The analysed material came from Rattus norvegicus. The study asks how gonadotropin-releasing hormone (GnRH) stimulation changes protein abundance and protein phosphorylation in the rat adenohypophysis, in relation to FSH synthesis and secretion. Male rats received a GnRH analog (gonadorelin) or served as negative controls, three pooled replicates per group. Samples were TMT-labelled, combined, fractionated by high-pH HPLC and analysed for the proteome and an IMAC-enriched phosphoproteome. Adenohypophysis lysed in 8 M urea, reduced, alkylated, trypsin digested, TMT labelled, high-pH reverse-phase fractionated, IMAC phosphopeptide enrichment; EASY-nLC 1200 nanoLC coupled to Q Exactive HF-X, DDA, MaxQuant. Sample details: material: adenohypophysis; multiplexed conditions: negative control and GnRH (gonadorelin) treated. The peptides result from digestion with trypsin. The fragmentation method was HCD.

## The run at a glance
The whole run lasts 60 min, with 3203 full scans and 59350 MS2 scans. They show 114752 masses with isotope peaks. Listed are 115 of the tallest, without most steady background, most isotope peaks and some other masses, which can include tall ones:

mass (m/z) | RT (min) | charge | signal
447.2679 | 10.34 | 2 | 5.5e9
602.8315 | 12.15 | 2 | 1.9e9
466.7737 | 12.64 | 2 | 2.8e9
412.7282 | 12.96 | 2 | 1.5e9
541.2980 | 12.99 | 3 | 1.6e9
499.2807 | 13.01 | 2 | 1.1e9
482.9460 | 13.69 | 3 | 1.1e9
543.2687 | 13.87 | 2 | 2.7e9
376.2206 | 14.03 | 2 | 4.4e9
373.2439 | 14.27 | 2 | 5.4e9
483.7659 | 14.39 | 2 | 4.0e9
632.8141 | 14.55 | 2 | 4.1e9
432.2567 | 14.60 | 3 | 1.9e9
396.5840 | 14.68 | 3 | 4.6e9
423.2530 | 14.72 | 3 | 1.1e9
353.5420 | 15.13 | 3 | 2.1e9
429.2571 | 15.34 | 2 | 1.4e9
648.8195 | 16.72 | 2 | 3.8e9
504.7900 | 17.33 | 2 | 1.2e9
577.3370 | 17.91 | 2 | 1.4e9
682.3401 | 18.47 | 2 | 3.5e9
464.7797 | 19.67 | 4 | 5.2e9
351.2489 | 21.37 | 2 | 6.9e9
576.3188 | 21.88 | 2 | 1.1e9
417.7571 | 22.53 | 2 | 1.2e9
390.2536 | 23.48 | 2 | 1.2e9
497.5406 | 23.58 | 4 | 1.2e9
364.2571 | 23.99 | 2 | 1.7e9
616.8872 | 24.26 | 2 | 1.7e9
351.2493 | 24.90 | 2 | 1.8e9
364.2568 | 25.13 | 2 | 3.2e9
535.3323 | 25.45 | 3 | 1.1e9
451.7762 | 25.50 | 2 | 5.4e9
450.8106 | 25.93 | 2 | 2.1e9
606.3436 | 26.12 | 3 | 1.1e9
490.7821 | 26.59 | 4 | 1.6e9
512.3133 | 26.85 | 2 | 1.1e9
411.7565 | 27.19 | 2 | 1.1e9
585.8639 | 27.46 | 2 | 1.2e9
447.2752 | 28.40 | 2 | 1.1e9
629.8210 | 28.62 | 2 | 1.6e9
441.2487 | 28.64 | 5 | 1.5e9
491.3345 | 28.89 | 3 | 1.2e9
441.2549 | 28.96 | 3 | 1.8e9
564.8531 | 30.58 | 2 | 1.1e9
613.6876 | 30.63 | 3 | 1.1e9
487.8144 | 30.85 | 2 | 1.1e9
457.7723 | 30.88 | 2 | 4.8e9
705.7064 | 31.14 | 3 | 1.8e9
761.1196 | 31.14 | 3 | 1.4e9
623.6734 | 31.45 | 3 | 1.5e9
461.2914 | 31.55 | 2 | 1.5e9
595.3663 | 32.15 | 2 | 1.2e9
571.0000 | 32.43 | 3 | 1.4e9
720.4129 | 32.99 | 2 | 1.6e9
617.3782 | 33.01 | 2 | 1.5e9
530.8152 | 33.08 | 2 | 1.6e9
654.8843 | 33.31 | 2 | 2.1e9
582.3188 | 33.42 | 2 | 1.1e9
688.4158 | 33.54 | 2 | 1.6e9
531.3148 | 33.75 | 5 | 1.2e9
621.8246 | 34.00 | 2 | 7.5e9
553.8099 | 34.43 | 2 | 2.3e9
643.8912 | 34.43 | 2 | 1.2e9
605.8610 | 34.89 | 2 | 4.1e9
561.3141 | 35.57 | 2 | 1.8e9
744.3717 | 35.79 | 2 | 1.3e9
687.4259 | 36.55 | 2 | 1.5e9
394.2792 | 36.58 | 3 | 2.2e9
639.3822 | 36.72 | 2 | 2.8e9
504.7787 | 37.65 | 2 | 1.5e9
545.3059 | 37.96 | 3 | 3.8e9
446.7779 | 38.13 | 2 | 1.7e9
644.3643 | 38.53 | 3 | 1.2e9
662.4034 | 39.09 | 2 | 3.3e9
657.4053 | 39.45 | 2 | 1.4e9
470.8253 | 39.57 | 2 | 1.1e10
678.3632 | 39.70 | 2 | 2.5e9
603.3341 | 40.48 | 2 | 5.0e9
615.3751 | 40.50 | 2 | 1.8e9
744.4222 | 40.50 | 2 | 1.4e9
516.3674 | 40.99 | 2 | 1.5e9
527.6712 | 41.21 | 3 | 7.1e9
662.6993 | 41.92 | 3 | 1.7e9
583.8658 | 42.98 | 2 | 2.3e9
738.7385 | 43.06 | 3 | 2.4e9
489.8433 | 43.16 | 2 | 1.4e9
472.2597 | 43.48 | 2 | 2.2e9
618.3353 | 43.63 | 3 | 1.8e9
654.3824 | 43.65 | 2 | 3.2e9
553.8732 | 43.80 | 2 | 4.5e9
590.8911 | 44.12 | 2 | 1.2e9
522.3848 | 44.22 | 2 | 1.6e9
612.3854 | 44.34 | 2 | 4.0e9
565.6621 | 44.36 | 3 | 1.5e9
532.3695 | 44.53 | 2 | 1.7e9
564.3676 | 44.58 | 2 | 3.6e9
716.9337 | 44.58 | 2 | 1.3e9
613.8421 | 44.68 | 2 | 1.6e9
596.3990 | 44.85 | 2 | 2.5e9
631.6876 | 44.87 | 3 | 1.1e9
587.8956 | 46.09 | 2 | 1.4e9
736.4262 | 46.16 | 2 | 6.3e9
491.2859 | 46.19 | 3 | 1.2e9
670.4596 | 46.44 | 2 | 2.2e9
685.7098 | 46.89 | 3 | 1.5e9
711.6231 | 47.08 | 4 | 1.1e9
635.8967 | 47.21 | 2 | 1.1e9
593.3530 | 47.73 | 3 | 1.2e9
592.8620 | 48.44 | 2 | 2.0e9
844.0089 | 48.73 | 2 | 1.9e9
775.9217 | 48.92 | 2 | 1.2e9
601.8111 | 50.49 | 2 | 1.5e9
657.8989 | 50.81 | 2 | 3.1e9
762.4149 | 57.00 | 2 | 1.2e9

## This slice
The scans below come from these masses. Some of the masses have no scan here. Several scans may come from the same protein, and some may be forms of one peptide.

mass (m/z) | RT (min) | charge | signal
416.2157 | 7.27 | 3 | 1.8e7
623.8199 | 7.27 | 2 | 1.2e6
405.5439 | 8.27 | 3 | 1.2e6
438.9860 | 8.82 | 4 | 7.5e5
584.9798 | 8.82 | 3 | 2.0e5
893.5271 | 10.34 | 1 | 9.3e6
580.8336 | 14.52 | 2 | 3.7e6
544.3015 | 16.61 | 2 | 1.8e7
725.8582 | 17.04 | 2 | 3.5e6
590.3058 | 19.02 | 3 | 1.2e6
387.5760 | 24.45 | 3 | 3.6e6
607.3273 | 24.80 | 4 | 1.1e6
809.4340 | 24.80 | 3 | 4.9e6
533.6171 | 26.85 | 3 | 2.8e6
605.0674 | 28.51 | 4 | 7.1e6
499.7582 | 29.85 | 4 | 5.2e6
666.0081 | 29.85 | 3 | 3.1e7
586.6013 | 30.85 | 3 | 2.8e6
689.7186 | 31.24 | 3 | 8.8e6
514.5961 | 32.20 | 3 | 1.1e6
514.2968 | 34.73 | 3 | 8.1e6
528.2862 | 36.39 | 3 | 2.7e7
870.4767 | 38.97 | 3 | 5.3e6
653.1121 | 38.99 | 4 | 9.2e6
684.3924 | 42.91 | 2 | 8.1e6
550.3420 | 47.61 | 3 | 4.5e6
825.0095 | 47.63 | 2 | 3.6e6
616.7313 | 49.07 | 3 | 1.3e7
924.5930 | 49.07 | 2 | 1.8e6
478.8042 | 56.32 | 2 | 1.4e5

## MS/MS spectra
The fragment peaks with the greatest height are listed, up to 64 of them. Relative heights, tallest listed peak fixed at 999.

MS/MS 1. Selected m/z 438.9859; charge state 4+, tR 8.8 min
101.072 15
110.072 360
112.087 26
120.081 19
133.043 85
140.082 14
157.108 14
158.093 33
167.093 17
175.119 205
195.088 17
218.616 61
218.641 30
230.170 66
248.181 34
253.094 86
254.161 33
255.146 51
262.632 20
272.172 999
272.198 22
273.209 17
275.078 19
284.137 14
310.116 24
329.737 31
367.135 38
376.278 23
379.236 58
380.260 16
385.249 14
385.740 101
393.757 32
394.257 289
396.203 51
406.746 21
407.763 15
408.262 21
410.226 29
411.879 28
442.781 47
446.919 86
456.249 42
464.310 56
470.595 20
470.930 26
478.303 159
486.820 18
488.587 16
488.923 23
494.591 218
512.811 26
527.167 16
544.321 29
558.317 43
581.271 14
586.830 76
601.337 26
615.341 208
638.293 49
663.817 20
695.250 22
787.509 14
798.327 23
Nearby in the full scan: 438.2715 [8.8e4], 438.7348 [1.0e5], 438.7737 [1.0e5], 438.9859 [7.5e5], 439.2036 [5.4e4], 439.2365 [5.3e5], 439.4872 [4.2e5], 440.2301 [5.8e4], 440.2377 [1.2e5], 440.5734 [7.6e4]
Fragment annotation:
* 110.07 = imm. H
* 112.09 = imm. R-NH3
* 133.04 = imm. C(cam)
* 157.11 = y1-H2O
* 158.09 = y1-NH3
* 167.09 = internal GH-CO
* 175.12 = y1
* 195.09 = internal GH
* 230.17 = tag ion
* 253.09 = internal HD
* 254.16 = y2-H2O
* 255.15 = y2-NH3
* 262.63 = y4²⁺
* 272.17 = y2
* 310.12 = internal GHD
* 329.74 = b2²⁺
* 367.14 = internal GGHD
* 385.25 = b3-H2O²⁺
* 385.74 = b3-NH3²⁺
* 394.26 = b3²⁺
* 442.78 = b4²⁺
* 456.25 = b9³⁺
* 478.30 = b5²⁺
* 494.59 = b10³⁺
* 558.32 = b6²⁺
* 586.83 = b7²⁺
* 615.34 = b8²⁺
* 638.29 = y6
* 787.51 = b3
* 798.33 = y7
Candidate peptides:
- (tmt)-K(tmt)AEPAC(cam)GGHDPR (confidence 99%)
From: 1-phosphatidylinositol 3-phosphate 5-kinase (Pikfyve, A0A8I5YBG1)

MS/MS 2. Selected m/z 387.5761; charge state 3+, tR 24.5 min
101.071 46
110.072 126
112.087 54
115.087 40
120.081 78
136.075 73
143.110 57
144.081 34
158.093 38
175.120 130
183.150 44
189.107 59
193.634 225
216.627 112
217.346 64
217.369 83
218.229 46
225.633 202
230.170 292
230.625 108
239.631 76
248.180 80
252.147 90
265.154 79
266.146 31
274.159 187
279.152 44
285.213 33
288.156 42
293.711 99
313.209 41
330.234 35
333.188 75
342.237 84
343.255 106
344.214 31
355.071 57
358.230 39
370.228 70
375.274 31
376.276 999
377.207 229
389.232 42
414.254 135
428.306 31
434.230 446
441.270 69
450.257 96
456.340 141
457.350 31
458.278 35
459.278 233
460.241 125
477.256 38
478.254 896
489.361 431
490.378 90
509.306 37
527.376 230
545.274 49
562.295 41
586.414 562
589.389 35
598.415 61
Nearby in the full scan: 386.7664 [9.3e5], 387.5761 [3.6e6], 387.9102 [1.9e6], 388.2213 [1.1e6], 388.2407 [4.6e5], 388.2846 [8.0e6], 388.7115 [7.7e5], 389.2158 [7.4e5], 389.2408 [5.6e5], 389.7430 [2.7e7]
Fragment annotation:
* 101.07 = imm. Q
* 112.09 = imm. R-NH3
* 158.09 = y1-NH3
* 175.12 = y1
* 230.17 = tag ion
* 333.19 = y3
* 343.26 = b1
* 456.34 = b2
* 527.38 = b3
* 545.27 = y5-NH3
* 562.30 = y5
* 598.42 = b4
Candidate peptides:
- (tmt)-LIAAQTGTR picked at isotope +1 (confidence 75%)
- anything else (confidence 25%)
From: Ubiquitin-like protein 5 (Ubl5, A0ABK0LJN3), if the peptide is right

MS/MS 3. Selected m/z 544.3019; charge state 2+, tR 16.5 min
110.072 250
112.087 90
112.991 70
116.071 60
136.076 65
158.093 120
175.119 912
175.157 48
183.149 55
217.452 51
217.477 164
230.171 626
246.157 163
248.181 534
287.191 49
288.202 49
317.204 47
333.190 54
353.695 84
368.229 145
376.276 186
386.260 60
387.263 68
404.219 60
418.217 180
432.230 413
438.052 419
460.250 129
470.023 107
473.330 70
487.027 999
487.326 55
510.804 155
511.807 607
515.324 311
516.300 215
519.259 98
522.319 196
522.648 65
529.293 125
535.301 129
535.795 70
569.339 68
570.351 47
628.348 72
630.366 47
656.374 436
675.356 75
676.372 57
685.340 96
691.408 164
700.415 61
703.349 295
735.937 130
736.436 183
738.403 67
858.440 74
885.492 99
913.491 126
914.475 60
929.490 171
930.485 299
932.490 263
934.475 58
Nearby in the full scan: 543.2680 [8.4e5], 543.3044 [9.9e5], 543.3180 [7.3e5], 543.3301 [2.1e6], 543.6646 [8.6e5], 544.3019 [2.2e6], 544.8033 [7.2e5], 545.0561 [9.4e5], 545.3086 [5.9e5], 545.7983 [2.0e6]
Fragment annotation:
* 112.09 = imm. R-NH3
* 158.09 = y1-NH3
* 175.12 = y1
* 230.17 = tag ion
* 288.20 = y2
* 317.20 = b1
* 368.23 = y3-NH3
* 432.23 = b2
* 519.26 = b3
* 535.30 = precursor-H2O²⁺
* 535.80 = precursor-NH3²⁺
* 569.34 = y5
* 656.37 = y6
* 675.36 = a5
* 685.34 = b5-H2O
* 703.35 = b5
* 885.49 = a7
* 913.49 = b7
Candidate peptides:
- (tmt)-SDSPSPLR (confidence 98%)
From: T-complex 11 like 1 (Tcp11l1, A0A8I5ZPS2)

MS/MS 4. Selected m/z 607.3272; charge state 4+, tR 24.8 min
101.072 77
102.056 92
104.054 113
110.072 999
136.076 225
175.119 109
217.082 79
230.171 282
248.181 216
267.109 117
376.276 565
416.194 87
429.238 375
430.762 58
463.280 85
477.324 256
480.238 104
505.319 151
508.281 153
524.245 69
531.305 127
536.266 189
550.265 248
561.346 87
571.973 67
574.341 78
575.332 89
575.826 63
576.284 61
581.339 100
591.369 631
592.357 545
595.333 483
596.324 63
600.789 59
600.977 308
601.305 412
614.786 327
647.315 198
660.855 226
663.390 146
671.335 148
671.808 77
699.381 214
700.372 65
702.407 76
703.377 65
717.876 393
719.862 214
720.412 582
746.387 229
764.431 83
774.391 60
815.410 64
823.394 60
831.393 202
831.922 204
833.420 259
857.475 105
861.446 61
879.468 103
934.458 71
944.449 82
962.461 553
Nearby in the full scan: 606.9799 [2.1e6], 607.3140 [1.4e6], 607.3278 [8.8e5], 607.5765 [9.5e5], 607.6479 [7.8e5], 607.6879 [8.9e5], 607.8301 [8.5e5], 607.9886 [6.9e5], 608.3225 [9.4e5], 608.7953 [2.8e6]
Fragment annotation:
* 101.07 = imm. Q
* 102.06 = imm. E
* 104.05 = imm. M
* 230.17 = tag ion
* 376.28 = y1
* 430.76 = b4²⁺
* 505.32 = y2
* 531.31 = b6²⁺
* 574.34 = y3-H2O
* 575.33 = y3-NH3
* 592.36 = y3
* 595.33 = b7²⁺
* 660.86 = b8²⁺
* 663.39 = y4
* 717.88 = b9²⁺
* 764.43 = y5
* 831.92 = b11²⁺
* 861.45 = y6-H2O
* 879.47 = y6
Candidate peptides:
- (tmt)-SK(tmt)GESNQMNLDTASEK(tmt) (confidence 99%)
From: E3 ubiquitin-protein ligase RING2 (Rnf2, Q4KLY4)
Likely interfering peptide: (tmt)-WC(cam)AVSEHENTK(tmt), charge 3, m/z 606.98; its peaks: y2 477.32, b2 576.28, y3 591.37, b3 647.32, y4 720.41, b4 746.39, b5 833.42, y5 857.48, b6 962.46

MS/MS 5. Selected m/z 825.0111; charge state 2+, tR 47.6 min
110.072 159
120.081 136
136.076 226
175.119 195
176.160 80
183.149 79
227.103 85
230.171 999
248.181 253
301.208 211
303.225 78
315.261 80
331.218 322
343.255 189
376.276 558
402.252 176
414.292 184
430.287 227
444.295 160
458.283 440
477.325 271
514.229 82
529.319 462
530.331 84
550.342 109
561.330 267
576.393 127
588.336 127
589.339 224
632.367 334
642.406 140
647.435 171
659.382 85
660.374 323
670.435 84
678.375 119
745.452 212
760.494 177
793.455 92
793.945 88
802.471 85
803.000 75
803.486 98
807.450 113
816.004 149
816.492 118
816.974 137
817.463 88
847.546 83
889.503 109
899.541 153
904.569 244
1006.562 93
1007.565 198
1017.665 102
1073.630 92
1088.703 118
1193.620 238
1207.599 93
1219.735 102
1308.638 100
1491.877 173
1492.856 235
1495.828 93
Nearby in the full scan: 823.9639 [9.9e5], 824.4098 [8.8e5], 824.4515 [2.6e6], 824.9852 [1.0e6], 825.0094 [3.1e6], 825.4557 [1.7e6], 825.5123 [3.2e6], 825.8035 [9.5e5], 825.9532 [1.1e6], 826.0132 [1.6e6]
Fragment annotation:
* 230.17 = tag ion
* 303.23 = a1
* 331.22 = b1
* 376.28 = y1
* 430.29 = b2
* 477.33 = y2
* 561.33 = b3
* 576.39 = y3
* 632.37 = b4
* 647.44 = y4
* 745.45 = b5
* 802.47 = b6
* 816.00 = precursor-H2O²⁺
* 816.49 = precursor-NH3²⁺
* 847.55 = y6
* 889.50 = b7
* 904.57 = y7
* 1017.67 = y8
* 1073.63 = b9
* 1088.70 = y9
* 1219.74 = y10
Candidate peptides:
- (tmt)-TVMALGSLAVTK(tmt) (confidence 99%)
From: Transgelin (Tagln, P31232)

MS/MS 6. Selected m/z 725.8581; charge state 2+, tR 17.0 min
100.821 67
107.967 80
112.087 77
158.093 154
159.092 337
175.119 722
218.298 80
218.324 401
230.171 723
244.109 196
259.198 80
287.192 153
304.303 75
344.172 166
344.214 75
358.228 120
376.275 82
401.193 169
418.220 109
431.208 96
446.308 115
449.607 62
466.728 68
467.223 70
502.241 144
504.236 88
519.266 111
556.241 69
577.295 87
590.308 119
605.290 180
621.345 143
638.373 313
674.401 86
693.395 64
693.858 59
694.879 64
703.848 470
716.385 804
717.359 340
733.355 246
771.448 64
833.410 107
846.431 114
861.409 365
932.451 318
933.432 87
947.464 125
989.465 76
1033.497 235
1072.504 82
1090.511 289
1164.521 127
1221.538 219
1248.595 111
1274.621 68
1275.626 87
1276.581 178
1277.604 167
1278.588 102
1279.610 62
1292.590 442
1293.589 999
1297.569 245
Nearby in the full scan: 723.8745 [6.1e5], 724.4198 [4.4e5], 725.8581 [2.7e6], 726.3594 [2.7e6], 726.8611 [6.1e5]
Fragment annotation:
* 112.09 = imm. R-NH3
* 158.09 = y1-NH3
* 159.09 = imm. W
* 175.12 = y1
* 230.17 = tag ion
* 259.20 = a1
* 287.19 = b1
* 344.17 = y2-NH3
* 344.21 = b2
* 401.19 = y3-NH3
* 418.22 = y3
* 502.24 = y4-NH3
* 504.24 = b3
* 519.27 = y4
* 577.30 = a4
* 590.31 = y5
* 605.29 = b4
* 733.36 = b5
* 833.41 = a6
* 846.43 = y7
* 861.41 = b6
* 932.45 = b7
* 947.46 = y8
* 1033.50 = b8
* 1072.50 = b9-H2O
* 1090.51 = b9
* 1164.52 = y10
* 1248.60 = a10
* 1276.58 = b10
Candidate peptides:
- (tmt)-GGC(cam)TQQATGWR (confidence 99%)
From: RNA binding motif protein 6 (Rbm6, A0A8I6A326)

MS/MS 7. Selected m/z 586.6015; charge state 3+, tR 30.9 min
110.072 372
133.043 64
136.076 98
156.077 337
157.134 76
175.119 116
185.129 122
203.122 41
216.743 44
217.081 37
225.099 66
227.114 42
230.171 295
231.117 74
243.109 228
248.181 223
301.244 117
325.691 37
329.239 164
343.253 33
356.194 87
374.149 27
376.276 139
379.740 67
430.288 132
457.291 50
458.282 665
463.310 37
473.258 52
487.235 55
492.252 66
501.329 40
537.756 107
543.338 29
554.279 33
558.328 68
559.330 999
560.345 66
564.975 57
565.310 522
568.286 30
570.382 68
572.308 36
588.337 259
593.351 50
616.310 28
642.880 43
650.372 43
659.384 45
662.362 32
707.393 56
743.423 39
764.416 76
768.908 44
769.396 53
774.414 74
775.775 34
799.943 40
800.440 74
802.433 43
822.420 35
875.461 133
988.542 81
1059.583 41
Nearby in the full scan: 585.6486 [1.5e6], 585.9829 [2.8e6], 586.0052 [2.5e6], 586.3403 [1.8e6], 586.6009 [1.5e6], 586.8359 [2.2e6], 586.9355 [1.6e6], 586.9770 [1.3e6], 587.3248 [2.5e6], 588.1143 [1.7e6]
Fragment annotation:
* 110.07 = imm. H
* 133.04 = imm. C(cam)
* 136.08 = imm. Y
* 156.08 = y1
* 227.11 = y2
* 230.17 = tag ion
* 374.15 = y3
* 430.29 = b2
* 487.24 = y4
* 554.28 = y5-CH4SO
* 593.35 = b3
* 650.37 = b4
* 707.39 = b5
* 764.42 = b6
Candidate peptides:
- (tmt)-TVYGGGC(cam)SEMLM(ox)AH (confidence 95%)
From: T-complex protein 1 subunit beta (Cct2, Q5XIM9)

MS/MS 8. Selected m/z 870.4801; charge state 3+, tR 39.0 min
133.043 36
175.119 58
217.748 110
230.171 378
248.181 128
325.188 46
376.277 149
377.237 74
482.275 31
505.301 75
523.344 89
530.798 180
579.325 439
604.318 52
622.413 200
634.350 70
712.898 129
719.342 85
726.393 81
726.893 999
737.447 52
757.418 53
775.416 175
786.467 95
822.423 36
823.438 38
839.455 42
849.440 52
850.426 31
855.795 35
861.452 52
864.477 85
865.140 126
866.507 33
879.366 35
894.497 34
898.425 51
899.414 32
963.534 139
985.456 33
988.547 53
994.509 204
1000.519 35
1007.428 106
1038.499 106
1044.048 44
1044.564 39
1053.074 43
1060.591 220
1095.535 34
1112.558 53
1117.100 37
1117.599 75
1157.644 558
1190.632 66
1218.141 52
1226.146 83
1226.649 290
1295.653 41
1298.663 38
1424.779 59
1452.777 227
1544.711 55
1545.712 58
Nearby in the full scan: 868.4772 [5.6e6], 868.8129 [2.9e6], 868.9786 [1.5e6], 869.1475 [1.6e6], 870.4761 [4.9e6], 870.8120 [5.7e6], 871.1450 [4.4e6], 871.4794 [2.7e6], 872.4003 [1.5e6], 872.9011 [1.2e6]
Fragment annotation:
* 230.17 = tag ion
* 376.28 = y1
* 377.24 = b1
* 482.28 = y6²⁺
* 505.30 = b2
* 523.34 = y2
* 530.80 = y7²⁺
* 579.33 = y8²⁺
* 622.41 = y3
* 634.35 = b3
* 726.89 = b9²⁺
* 737.45 = y4
* 775.42 = b10²⁺
* 786.47 = y10²⁺
* 822.42 = b5
* 864.48 = precursor-H2O³⁺
* 894.50 = y12²⁺
* 963.53 = y6
* 988.55 = y14²⁺
* 994.51 = b14²⁺
* 1038.50 = b7
* 1044.05 = b15²⁺
* 1044.56 = y15-NH3²⁺
* 1053.07 = y15²⁺
* 1060.59 = y7
* 1095.54 = b8
* 1117.10 = y16²⁺
* 1117.60 = y16²⁺+i
* 1157.64 = y8
* 1424.78 = a9
* 1452.78 = b9
Candidate peptides:
- (tmt)-FQESTSEGK(tmt)PPPEDVFK(tmt) (confidence 99%)
From: RNA binding motif protein 6 (Rbm6, A0A8I6A326)
Likely interfering peptide: (tmt)-GTSEDC(cam)QPC(cam)AC(cam)PLNIPSNNFSPTC(cam)HLDR, charge 4, m/z 869.89; its peaks: y1 175.12, b4 604.32, b5 719.34, y7 898.43, y8 985.46, b7 1007.43

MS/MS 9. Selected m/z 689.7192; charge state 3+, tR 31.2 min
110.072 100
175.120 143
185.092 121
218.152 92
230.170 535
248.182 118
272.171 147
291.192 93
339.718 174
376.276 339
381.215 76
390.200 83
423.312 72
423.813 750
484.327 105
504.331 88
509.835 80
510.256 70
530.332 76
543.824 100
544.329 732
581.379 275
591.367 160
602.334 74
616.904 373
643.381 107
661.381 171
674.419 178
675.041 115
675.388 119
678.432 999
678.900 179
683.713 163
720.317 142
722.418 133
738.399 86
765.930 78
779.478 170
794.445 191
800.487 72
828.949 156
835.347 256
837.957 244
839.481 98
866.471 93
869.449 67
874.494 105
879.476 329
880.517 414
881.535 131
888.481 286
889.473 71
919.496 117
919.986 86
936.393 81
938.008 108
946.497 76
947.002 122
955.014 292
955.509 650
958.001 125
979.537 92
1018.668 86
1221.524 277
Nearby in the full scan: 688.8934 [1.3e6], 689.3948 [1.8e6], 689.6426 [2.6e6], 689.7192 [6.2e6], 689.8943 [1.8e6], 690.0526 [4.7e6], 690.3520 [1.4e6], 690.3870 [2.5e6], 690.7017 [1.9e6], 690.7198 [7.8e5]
Fragment annotation:
* 230.17 = tag ion
* 376.28 = y1
* 390.20 = b1
* 423.81 = y3²⁺
* 509.84 = y5²⁺
* 616.90 = y7²⁺
* 674.42 = y8²⁺
* 683.71 = precursor-H2O³⁺
* 720.32 = b4
* 835.35 = b5
* 839.48 = y11²⁺
* 936.39 = b6
* 1018.67 = y5
* 1221.52 = b9
Candidate peptides:
- (tmt)-C(cam)NTDDTIGDLK(tmt)K(tmt) (confidence 99%)
From: Ubiquitin-like protein 5 (Ubl5, A0ABK0LJN3)
Likely interfering peptide: (tmt)-EATAQK(tmt)PTASSGSTVTTPPPLVR, charge 4, m/z 689.39; its peaks: y1 175.12, y4 484.33, y5 581.38, b4 602.33, y6 678.43, y7 779.48

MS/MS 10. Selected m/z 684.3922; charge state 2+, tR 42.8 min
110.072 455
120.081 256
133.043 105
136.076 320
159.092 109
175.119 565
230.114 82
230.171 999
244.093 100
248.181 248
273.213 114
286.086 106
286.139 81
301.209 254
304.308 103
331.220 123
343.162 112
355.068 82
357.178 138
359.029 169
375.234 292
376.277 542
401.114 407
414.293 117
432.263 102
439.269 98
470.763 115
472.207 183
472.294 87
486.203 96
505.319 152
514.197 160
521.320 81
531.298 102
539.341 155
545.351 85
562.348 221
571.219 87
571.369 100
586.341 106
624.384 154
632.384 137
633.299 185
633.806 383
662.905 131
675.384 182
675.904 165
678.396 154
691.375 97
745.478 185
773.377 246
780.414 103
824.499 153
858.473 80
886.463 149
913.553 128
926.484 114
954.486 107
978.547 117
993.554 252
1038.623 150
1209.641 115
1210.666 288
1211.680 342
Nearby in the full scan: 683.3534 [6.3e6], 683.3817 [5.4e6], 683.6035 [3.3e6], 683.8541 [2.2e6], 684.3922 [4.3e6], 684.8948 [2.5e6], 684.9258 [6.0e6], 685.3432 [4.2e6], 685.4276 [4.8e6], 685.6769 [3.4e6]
Fragment annotation:
* 136.08 = imm. Y
* 175.12 = y1
* 230.17 = tag ion
* 273.21 = a1
* 301.21 = b1
* 375.23 = y3
* 414.29 = b2
* 675.38 = precursor-H2O²⁺
* 678.40 = b4
* 954.49 = y8
* 993.55 = b7
Candidate peptides:
- (tmt)-AIYTLSDLSR (confidence 95%)
From: General transcription factor IIIC subunit 3 (Gtf3c3, D4A7Q9)
Likely interfering peptide: (tmt)-TTLSLPAPAIR, charge 2, m/z 684.93; its peaks: b2 432.26, b3 545.35, y6 624.38, b4 632.38, y8 824.50, b7 913.55

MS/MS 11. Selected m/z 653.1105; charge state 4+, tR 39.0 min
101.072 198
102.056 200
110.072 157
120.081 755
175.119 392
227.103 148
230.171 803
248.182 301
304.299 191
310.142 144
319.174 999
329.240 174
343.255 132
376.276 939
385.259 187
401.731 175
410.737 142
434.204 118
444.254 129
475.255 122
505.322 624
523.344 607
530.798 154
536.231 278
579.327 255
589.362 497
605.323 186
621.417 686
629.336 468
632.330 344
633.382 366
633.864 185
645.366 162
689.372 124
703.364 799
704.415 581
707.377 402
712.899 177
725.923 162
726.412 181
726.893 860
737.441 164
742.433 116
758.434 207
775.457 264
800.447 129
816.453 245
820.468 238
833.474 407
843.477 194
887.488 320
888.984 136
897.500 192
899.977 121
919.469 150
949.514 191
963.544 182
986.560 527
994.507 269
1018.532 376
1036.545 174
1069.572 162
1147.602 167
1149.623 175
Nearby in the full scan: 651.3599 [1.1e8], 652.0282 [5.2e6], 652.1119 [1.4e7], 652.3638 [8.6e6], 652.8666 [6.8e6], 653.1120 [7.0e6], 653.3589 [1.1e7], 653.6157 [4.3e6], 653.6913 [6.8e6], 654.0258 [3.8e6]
Same neutral mass as scan 8, in a different charge state and at about the same time. The peaks in common include scan 8's b9²⁺, b14²⁺, y1, y2, y4, y6, y7²⁺ and y8²⁺.
Fragment annotation:
* 101.07 = imm. Q
* 102.06 = imm. E
* 120.08 = imm. F
* 230.17 = tag ion
* 376.28 = y1
* 523.34 = y2
* 530.80 = y7²⁺
* 579.33 = y8²⁺
* 703.36 = b4-H2O
* 726.89 = b9²⁺
* 737.44 = y4
* 963.54 = y6
* 994.51 = b14²⁺
Candidate peptides:
- (tmt)-FQESTSEGK(tmt)PPPEDVFK(tmt) (confidence 90%)
From: RNA binding motif protein 6 (Rbm6, A0A8I6A326)

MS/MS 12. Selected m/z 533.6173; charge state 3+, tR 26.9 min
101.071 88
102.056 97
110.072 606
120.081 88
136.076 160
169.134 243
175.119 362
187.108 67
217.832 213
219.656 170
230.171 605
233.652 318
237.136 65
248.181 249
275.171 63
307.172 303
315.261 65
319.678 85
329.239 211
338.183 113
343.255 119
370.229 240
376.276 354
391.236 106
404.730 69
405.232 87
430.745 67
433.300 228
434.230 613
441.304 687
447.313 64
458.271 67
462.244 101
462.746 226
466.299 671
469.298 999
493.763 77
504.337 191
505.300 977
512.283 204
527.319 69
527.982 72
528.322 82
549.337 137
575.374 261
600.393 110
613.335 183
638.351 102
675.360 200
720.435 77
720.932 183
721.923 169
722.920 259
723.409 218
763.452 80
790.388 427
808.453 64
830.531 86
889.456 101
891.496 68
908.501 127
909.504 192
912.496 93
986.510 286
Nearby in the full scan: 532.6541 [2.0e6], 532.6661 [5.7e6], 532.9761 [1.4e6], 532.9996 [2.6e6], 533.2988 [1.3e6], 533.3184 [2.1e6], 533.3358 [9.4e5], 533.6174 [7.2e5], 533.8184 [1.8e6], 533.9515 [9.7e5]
Fragment annotation:
* 110.07 = imm. H
* 175.12 = y1
* 230.17 = tag ion
* 233.65 = b2²⁺
* 307.17 = b3²⁺
* 329.24 = b1
* 338.18 = y5²⁺
* 405.23 = b5²⁺
* 462.75 = b6²⁺
* 466.30 = b2
* 493.76 = y8²⁺
* 512.28 = precursor-CH4SO³⁺
* 549.34 = b3-CH4SO
* 613.34 = b3
* 675.36 = y5
* 790.39 = y6
* 889.46 = y7
* 986.51 = y8
Candidate peptides:
- (tmt)-VHM(ox)PVDC(cam)INIR (confidence 99%)
From: Pleckstrin homology domain containing B2 (Plekhb2, A0A8I6AN59)

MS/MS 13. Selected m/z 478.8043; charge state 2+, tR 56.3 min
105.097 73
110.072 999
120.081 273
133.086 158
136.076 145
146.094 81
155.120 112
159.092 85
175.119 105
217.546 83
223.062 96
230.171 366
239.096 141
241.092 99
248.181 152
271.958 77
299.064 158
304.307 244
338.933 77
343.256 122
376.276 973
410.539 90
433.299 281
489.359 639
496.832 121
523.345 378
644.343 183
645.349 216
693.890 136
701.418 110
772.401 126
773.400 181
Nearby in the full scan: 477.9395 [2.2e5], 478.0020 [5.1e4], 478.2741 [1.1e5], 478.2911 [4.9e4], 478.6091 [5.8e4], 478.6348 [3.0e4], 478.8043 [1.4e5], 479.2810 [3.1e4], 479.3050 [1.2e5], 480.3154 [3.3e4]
Fragment annotation: none made
Candidate peptides: none found

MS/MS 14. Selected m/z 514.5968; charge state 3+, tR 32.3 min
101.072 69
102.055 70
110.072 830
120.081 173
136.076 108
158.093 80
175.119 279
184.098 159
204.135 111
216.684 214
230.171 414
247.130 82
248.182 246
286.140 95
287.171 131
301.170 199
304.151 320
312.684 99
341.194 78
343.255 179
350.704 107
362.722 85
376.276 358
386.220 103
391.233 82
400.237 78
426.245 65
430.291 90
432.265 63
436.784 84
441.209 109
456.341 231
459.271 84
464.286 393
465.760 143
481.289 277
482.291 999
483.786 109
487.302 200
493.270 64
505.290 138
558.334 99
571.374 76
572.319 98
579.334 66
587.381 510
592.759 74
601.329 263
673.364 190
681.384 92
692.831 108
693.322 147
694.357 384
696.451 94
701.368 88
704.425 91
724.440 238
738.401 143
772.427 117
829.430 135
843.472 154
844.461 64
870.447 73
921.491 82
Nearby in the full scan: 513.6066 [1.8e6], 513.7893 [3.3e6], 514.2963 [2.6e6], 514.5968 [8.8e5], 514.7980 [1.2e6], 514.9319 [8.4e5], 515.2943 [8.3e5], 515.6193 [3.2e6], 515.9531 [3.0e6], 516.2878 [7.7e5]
Fragment annotation: none made
Candidate peptides: unidentified

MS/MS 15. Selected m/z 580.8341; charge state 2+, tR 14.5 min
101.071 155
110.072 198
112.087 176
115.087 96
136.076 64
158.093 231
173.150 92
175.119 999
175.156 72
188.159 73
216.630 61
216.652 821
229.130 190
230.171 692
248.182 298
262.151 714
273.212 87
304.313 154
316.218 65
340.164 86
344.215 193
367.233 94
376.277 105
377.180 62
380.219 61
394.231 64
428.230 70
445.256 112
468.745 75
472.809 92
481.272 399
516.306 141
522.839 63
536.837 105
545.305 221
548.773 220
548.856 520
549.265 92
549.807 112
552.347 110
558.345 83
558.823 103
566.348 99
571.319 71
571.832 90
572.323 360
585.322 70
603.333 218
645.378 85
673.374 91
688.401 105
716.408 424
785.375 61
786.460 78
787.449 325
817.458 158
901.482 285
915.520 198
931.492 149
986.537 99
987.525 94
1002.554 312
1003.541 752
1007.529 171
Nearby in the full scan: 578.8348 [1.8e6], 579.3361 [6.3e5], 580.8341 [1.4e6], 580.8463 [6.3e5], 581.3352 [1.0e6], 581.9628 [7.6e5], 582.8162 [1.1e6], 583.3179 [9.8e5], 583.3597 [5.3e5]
Fragment annotation:
* 101.07 = imm. Q
* 112.09 = imm. R-NH3
* 158.09 = y1-NH3
* 175.12 = y1
* 229.13 = y2-NH3
* 230.17 = tag ion
* 316.22 = a1
* 344.22 = b1
* 428.23 = b2-NH3
* 445.26 = b2
* 516.31 = b3
* 558.35 = y5
* 571.83 = precursor-H2O²⁺
* 572.32 = precursor-NH3²⁺
* 585.32 = b4-H2O
* 603.33 = b4
* 645.38 = y6
* 716.41 = b5
* 787.45 = b6
* 817.46 = y8
* 915.52 = b7
* 986.54 = b8
Candidate peptides:
- (tmt)-NTASIAQAR (confidence 99%)
From: Guanine nucleotide-binding protein subunit gamma (A0A9X9ZA26)

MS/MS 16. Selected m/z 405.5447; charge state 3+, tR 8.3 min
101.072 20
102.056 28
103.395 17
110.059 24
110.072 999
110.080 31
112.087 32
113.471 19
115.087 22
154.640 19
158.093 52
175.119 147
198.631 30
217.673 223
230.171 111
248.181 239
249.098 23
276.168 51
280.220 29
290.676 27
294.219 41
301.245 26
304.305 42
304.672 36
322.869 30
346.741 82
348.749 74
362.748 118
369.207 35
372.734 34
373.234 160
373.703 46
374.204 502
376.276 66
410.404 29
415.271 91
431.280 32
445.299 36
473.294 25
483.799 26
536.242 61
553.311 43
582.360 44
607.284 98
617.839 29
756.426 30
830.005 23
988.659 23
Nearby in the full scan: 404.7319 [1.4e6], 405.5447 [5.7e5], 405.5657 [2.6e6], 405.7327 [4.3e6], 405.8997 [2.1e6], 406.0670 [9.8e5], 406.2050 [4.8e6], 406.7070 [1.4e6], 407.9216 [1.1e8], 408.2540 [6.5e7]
Fragment annotation:
* 102.06 = imm. E
* 110.07 = imm. H
* 112.09 = imm. R-NH3
* 158.09 = y1-NH3
* 175.12 = y1
* 230.17 = tag ion
* 276.17 = y2
* 304.67 = b4²⁺
* 536.24 = y4
* 607.28 = y5
Candidate peptides:
- (tmt)-GSPHAMETR (confidence 90%)
From: Prefoldin subunit 3 (Vbp1, A6KU95)

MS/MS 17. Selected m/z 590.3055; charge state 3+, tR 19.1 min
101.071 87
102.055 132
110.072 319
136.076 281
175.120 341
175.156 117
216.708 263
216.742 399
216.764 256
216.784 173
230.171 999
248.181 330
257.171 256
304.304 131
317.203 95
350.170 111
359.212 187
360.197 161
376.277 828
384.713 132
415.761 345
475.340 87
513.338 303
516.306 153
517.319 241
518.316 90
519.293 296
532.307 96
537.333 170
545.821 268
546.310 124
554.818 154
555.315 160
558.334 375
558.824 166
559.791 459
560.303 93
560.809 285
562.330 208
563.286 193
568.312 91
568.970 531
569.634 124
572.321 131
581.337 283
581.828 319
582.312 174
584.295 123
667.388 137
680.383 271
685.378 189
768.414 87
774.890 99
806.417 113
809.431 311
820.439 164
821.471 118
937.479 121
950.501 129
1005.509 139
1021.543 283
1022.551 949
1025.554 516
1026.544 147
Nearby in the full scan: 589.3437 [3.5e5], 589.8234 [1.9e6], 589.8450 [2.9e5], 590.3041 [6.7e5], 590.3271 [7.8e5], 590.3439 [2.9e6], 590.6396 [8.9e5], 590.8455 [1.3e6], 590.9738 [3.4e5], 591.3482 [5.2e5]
Fragment annotation:
* 101.07 = imm. Q
* 102.06 = imm. E
* 110.07 = imm. H
* 136.08 = imm. Y
* 230.17 = tag ion
* 257.17 = y2²⁺
* 317.20 = b1
* 376.28 = y1
* 513.34 = y2
* 517.32 = b3
* 568.97 = precursor-CH4SO³⁺
* 584.30 = precursor-H2O³⁺
* 680.38 = b4
* 685.38 = y4
* 809.43 = b5
* 937.48 = b6
Candidate peptides:
- (tmt)-SSLYEQM(ox)GDHK(tmt) (confidence 99%)
From: General transcription factor IIIC subunit 3 (Gtf3c3, D4A7Q9)

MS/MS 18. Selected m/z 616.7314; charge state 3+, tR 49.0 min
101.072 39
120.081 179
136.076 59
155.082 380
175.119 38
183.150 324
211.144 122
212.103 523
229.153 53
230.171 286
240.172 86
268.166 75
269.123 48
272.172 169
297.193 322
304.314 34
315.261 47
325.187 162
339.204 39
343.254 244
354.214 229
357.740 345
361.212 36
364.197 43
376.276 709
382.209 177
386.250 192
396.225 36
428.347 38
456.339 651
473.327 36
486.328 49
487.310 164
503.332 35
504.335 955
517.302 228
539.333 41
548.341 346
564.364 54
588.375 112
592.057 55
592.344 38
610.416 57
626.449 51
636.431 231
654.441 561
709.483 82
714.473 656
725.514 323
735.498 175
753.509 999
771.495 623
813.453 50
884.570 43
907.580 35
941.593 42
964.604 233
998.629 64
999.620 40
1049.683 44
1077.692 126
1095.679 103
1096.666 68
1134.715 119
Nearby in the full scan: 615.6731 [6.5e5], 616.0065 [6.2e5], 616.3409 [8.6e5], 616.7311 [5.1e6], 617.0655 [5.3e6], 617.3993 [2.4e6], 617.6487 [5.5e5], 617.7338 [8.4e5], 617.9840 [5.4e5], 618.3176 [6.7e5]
Fragment annotation:
* 101.07 = imm. Q
* 155.08 = internal PG
* 183.15 = internal LP-CO
* 211.14 = internal LP
* 212.10 = internal PGG
* 230.17 = tag ion
* 268.17 = internal LGP
* 315.26 = a1
* 325.19 = internal PGGL
* 339.20 = internal PIQ
* 343.25 = b1
* 357.74 = y4²⁺
* 376.28 = y1
* 382.21 = internal PGGLG
* 386.25 = y5²⁺
* 396.23 = internal GPIQ
* 428.35 = a2
* 456.34 = b2
* 486.33 = y2-H2O
* 487.31 = y2-NH3
* 504.34 = y2
* 548.34 = y9²⁺
* 626.45 = a4
* 636.43 = b4-H2O
* 654.44 = b4
* 714.47 = y4
* 725.51 = a5
* 735.50 = b5-H2O
* 753.51 = b5
* 771.50 = y5
* 884.57 = y6
* 907.58 = b7
* 941.59 = y7
* 964.60 = b8
* 998.63 = y8
* 1077.69 = b9
* 1095.68 = y9
* 1134.72 = b10
Candidate peptides:
- (tmt)-LLPTVPGGLGPIQK(tmt) (confidence 99%)
From: T-complex 11 like 1 (Tcp11l1, A0A8I5ZPS2)

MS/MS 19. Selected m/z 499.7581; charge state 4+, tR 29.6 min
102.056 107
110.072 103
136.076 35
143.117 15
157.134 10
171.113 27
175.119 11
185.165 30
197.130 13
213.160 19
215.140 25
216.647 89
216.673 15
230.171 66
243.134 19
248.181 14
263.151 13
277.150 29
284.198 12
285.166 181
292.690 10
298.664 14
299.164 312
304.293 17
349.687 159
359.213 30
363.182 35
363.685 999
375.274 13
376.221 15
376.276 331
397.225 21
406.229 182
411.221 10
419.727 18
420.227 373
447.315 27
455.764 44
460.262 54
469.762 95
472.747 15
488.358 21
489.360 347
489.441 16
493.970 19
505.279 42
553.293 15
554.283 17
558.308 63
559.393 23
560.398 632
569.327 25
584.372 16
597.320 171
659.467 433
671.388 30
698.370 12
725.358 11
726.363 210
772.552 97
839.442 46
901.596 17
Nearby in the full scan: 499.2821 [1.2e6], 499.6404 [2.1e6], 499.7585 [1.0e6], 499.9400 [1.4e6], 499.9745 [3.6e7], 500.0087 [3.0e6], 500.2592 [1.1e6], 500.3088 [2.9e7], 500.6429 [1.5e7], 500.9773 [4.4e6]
Fragment annotation:
* 102.06 = imm. E
* 110.07 = imm. H
* 136.08 = imm. Y
* 230.17 = tag ion
* 292.69 = y3²⁺
* 376.28 = y1
* 447.32 = y2
* 472.75 = y6²⁺
* 554.28 = y7²⁺
* 558.31 = b4
* 584.37 = y3
* 671.39 = b5
Candidate peptides:
- (tmt)-AAADLM(ox)AYC(cam)EAHAK(tmt) (confidence 90%)
From: Guanine nucleotide-binding protein subunit gamma (A0A9X9ZA26)
Likely interfering peptide: (tmt)-ETHEIVALK(tmt), charge 3, m/z 499.97; its peaks: b2 460.26, y2 489.36, y3 560.40, b3 597.32, y4 659.47, b4 726.36, y5 772.55, b5 839.44, y6 901.60

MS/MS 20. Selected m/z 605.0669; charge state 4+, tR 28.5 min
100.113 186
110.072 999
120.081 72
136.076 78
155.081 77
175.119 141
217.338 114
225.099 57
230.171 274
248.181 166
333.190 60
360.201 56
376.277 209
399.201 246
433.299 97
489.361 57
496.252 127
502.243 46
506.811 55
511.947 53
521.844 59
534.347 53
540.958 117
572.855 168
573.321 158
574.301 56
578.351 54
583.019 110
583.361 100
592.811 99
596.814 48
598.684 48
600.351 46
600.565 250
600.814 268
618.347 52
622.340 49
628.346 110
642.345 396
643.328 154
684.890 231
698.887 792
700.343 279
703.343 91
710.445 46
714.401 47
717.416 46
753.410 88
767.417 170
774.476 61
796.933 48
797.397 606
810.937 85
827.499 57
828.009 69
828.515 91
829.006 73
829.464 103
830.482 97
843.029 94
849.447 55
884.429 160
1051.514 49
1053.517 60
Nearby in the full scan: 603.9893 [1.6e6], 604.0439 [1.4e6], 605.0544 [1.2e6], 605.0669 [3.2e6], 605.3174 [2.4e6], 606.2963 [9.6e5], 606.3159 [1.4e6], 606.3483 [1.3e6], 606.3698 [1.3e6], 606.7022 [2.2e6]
Fragment annotation:
* 110.07 = imm. H
* 120.08 = imm. F
* 136.08 = imm. Y
* 155.08 = internal PG
* 175.12 = y1
* 225.10 = internal HS
* 230.17 = tag ion
* 333.19 = y3
* 399.20 = y7²⁺
* 496.25 = y4
* 502.24 = y9-H2O²⁺
* 511.95 = b11³⁺
* 540.96 = b12³⁺
* 574.30 = b3
* 592.81 = b8²⁺
* 600.57 = precursor-H2O⁴⁺
* 600.81 = precursor-NH3⁴⁺
* 642.35 = b9²⁺
* 698.89 = b10²⁺
* 700.34 = y6
* 703.34 = b4
* 767.42 = b11²⁺
* 797.40 = y7
* 810.94 = b12²⁺
* 849.45 = y15-NH3²⁺
* 884.43 = y8
Candidate peptides:
- (tmt)-SQEEERPVVIHSPGFYTGR (confidence 99%)
From: TNF receptor-associated factor 6 (Traf6, B5DF45)

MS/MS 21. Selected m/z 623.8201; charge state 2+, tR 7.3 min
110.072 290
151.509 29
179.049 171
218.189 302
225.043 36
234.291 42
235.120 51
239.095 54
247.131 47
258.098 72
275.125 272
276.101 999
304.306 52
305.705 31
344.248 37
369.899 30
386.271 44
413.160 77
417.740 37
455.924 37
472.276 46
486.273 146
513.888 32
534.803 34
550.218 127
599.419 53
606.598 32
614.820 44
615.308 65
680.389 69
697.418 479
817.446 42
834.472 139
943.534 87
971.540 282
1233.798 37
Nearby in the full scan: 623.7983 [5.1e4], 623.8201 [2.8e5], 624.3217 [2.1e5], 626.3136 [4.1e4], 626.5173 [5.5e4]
Fragment annotation:
* 110.07 = imm. H
* 179.05 = y1
* 235.12 = internal HP
* 247.13 = internal HH-CO
* 275.13 = internal HH
* 276.10 = y2
* 386.27 = b1
* 413.16 = y3
* 417.74 = b5²⁺
* 486.27 = b6²⁺
* 534.80 = b7²⁺
* 550.22 = y4
* 614.82 = precursor-H2O²⁺
* 615.31 = precursor-NH3²⁺
* 680.39 = b4-NH3
* 697.42 = b4
* 817.45 = b5-NH3
* 834.47 = b5
* 971.54 = b6
Candidate peptides:
- (tmt)-RVPDHHPC(cam) (confidence 99%)
From: T-complex protein 1 subunit beta (Cct2, Q5XIM9)

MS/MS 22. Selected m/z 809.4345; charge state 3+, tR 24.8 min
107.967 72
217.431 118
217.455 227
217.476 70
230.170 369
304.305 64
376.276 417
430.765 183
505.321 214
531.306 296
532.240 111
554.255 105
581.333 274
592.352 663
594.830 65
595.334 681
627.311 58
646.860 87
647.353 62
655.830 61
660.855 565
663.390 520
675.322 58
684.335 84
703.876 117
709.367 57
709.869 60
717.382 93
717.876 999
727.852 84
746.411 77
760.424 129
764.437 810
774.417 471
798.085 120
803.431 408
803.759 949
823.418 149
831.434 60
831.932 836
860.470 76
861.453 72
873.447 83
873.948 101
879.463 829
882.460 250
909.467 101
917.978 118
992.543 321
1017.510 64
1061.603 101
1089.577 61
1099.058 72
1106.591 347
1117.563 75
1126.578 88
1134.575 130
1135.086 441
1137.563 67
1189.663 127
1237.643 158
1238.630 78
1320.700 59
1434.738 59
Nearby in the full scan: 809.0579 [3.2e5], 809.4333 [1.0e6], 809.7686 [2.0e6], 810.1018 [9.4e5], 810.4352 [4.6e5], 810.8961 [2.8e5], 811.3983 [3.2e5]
Same neutral mass as scan 4, at another charge and at about the same time. The peaks in common include that scan's b9²⁺, b11²⁺, y1, y2, y3, y4, y5 and y6.
Fragment annotation:
* 230.17 = tag ion
* 376.28 = y1
* 430.77 = b4²⁺
* 505.32 = y2
* 531.31 = b6²⁺
* 592.35 = y3
* 595.33 = b7²⁺
* 660.86 = b8²⁺
* 663.39 = y4
* 709.37 = b9-NH3²⁺
* 709.87 = b9-NH3²⁺+i
* 717.88 = b9²⁺
* 764.44 = y5
* 774.42 = b10²⁺
* 803.43 = precursor-H2O³⁺
* 803.76 = precursor-NH3³⁺
* 823.42 = b11-NH3²⁺
* 831.93 = b11²⁺
* 861.45 = y6-H2O
* 873.45 = b12-H2O²⁺
* 873.95 = b12-NH3²⁺
* 879.46 = y6
* 882.46 = b12²⁺
* 909.47 = b13-NH3²⁺
* 917.98 = b13²⁺
* 992.54 = y7
* 1061.60 = b6
* 1106.59 = y8
* 1189.66 = b7
* 1237.64 = y9
* 1320.70 = b8
* 1434.74 = b9
Candidate peptides:
- (tmt)-SK(tmt)GESNQMNLDTASEK(tmt) (confidence 99%)
From: E3 ubiquitin-protein ligase RING2 (Rnf2, Q4KLY4)

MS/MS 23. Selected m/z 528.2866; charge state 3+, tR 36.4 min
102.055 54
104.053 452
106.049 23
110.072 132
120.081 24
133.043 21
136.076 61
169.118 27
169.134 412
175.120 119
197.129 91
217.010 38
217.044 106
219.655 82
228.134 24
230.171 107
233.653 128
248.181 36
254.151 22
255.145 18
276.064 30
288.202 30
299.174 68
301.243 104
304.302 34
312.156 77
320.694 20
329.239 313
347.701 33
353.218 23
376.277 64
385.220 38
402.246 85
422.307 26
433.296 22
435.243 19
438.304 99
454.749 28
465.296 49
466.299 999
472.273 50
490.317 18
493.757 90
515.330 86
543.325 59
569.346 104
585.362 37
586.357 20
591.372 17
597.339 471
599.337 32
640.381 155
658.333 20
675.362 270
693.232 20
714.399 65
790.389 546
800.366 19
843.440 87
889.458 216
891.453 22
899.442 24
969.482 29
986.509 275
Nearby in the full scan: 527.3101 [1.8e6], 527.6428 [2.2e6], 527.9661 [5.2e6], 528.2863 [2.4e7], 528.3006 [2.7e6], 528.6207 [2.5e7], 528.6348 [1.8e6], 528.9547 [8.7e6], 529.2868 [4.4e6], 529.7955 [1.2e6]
Compared with scan 12, the neutral mass is about 15.99 Da lighter. Recurring here: scan 12's b2, b2²⁺, y1, y5, y6, y7, y8 and y8²⁺. Moved by the same mass, divided by the ion's charge: that scan's b3 to 597.34, b3²⁺ to 299.17, b6²⁺ to 454.75.
Fragment annotation:
* 104.05 = imm. M
* 110.07 = imm. H
* 133.04 = imm. C(cam)
* 169.13 = internal PV-CO
* 175.12 = y1
* 197.13 = internal PV
* 228.13 = internal IN
* 230.17 = tag ion
* 233.65 = b2²⁺
* 276.06 = internal DC(cam)
* 288.20 = y2
* 299.17 = b3²⁺
* 301.24 = a1
* 312.16 = internal PVD
* 329.24 = b1
* 347.70 = b4²⁺
* 385.22 = y3-NH3
* 402.25 = y3
* 438.30 = a2
* 454.75 = b6²⁺
* 466.30 = b2
* 493.76 = y8²⁺
* 515.33 = y4
* 569.35 = a3
* 597.34 = b3
* 658.33 = y5-NH3
* 675.36 = y5
* 790.39 = y6
* 889.46 = y7
* 969.48 = y8-NH3
* 986.51 = y8
Candidate peptides:
- (tmt)-VHMPVDC(cam)INIR (confidence 99%)
From: Pleckstrin homology domain containing B2 (Plekhb2, A0A8I6AN59)
Likely interfering peptide: (tmt)-NQLEEVPSALPR, charge 3, m/z 527.97; its peaks: b2 472.27, y5 543.33, y6 640.38, b4 714.40, b5 843.44

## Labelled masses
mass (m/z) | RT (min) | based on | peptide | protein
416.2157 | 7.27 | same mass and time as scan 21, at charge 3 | (tmt)-RVPDHHPC(cam) | Cct2
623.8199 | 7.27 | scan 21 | (tmt)-RVPDHHPC(cam) | Cct2
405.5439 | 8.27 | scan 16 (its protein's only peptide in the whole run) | (tmt)-GSPHAMETR | Vbp1 (rests on one peptide)
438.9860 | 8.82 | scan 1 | (tmt)-K(tmt)AEPAC(cam)GGHDPR | Pikfyve
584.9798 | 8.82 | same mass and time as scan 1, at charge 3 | (tmt)-K(tmt)AEPAC(cam)GGHDPR | Pikfyve
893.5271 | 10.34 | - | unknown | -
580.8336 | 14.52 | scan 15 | (tmt)-NTASIAQAR | Guanine nucleotide-binding protein subunit gamma (A0A9X9ZA26)
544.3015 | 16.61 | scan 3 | (tmt)-SDSPSPLR | Tcp11l1
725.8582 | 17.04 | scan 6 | (tmt)-GGC(cam)TQQATGWR | Rbm6
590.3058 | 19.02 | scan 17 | (tmt)-SSLYEQM(ox)GDHK(tmt) | Gtf3c3
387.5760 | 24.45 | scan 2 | (tmt)-LIAAQTGTR picked at isotope +1 (uncertain) | Ubl5, if the peptide is right
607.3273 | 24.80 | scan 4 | (tmt)-SK(tmt)GESNQMNLDTASEK(tmt) | Rnf2
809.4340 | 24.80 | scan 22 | (tmt)-SK(tmt)GESNQMNLDTASEK(tmt) | Rnf2
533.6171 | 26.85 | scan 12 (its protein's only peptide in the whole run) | (tmt)-VHM(ox)PVDC(cam)INIR | Plekhb2 (rests on one peptide)
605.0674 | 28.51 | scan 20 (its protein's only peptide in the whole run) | (tmt)-SQEEERPVVIHSPGFYTGR | Traf6 (rests on one peptide)
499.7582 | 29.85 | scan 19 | (tmt)-AAADLM(ox)AYC(cam)EAHAK(tmt) | Guanine nucleotide-binding protein subunit gamma (A0A9X9ZA26)
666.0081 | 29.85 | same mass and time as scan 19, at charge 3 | (tmt)-AAADLM(ox)AYC(cam)EAHAK(tmt) | Guanine nucleotide-binding protein subunit gamma (A0A9X9ZA26)
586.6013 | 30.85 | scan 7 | (tmt)-TVYGGGC(cam)SEMLM(ox)AH | Cct2
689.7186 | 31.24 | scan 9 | (tmt)-C(cam)NTDDTIGDLK(tmt)K(tmt) | Ubl5
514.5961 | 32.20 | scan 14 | unknown | -
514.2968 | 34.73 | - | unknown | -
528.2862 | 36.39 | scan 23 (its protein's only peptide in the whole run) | (tmt)-VHMPVDC(cam)INIR | Plekhb2 (rests on one peptide)
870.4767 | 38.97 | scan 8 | (tmt)-FQESTSEGK(tmt)PPPEDVFK(tmt) | Rbm6
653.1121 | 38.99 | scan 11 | (tmt)-FQESTSEGK(tmt)PPPEDVFK(tmt) | Rbm6
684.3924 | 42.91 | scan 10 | (tmt)-AIYTLSDLSR | Gtf3c3
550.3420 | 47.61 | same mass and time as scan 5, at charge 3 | (tmt)-TVMALGSLAVTK(tmt) | Tagln
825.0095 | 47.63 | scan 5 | (tmt)-TVMALGSLAVTK(tmt) | Tagln
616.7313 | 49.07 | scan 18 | (tmt)-LLPTVPGGLGPIQK(tmt) | Tcp11l1
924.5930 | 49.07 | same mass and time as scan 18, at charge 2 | (tmt)-LLPTVPGGLGPIQK(tmt) | Tcp11l1
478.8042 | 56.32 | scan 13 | unknown | -

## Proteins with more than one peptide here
- Scans 3 and 18: 2 peptides of T-complex 11 like 1 (Tcp11l1, A0A8I5ZPS2). These scans cover residues 42-49 and 461-474 of its 548 residues.
- Scans 6, 8 and 11: 2 peptides of RNA binding motif protein 6 (Rbm6, A0A8I6A326). These scans cover residues 861-877 and 1053-1063 of its 1120 residues.
- Scans 7 and 21: 2 peptides of T-complex protein 1 subunit beta (Cct2, Q5XIM9). These scans cover residues 406-419 and 528-535 of its 535 residues.
- Scans 10 and 17: 2 peptides of General transcription factor IIIC subunit 3 (Gtf3c3, D4A7Q9). These scans cover residues 255-265 and 629-638 of its 883 residues.
- Scans 15 and 19: 2 peptides of Guanine nucleotide-binding protein subunit gamma (A0A9X9ZA26). These scans cover residues 5-13 and 33-46 of its 71 residues.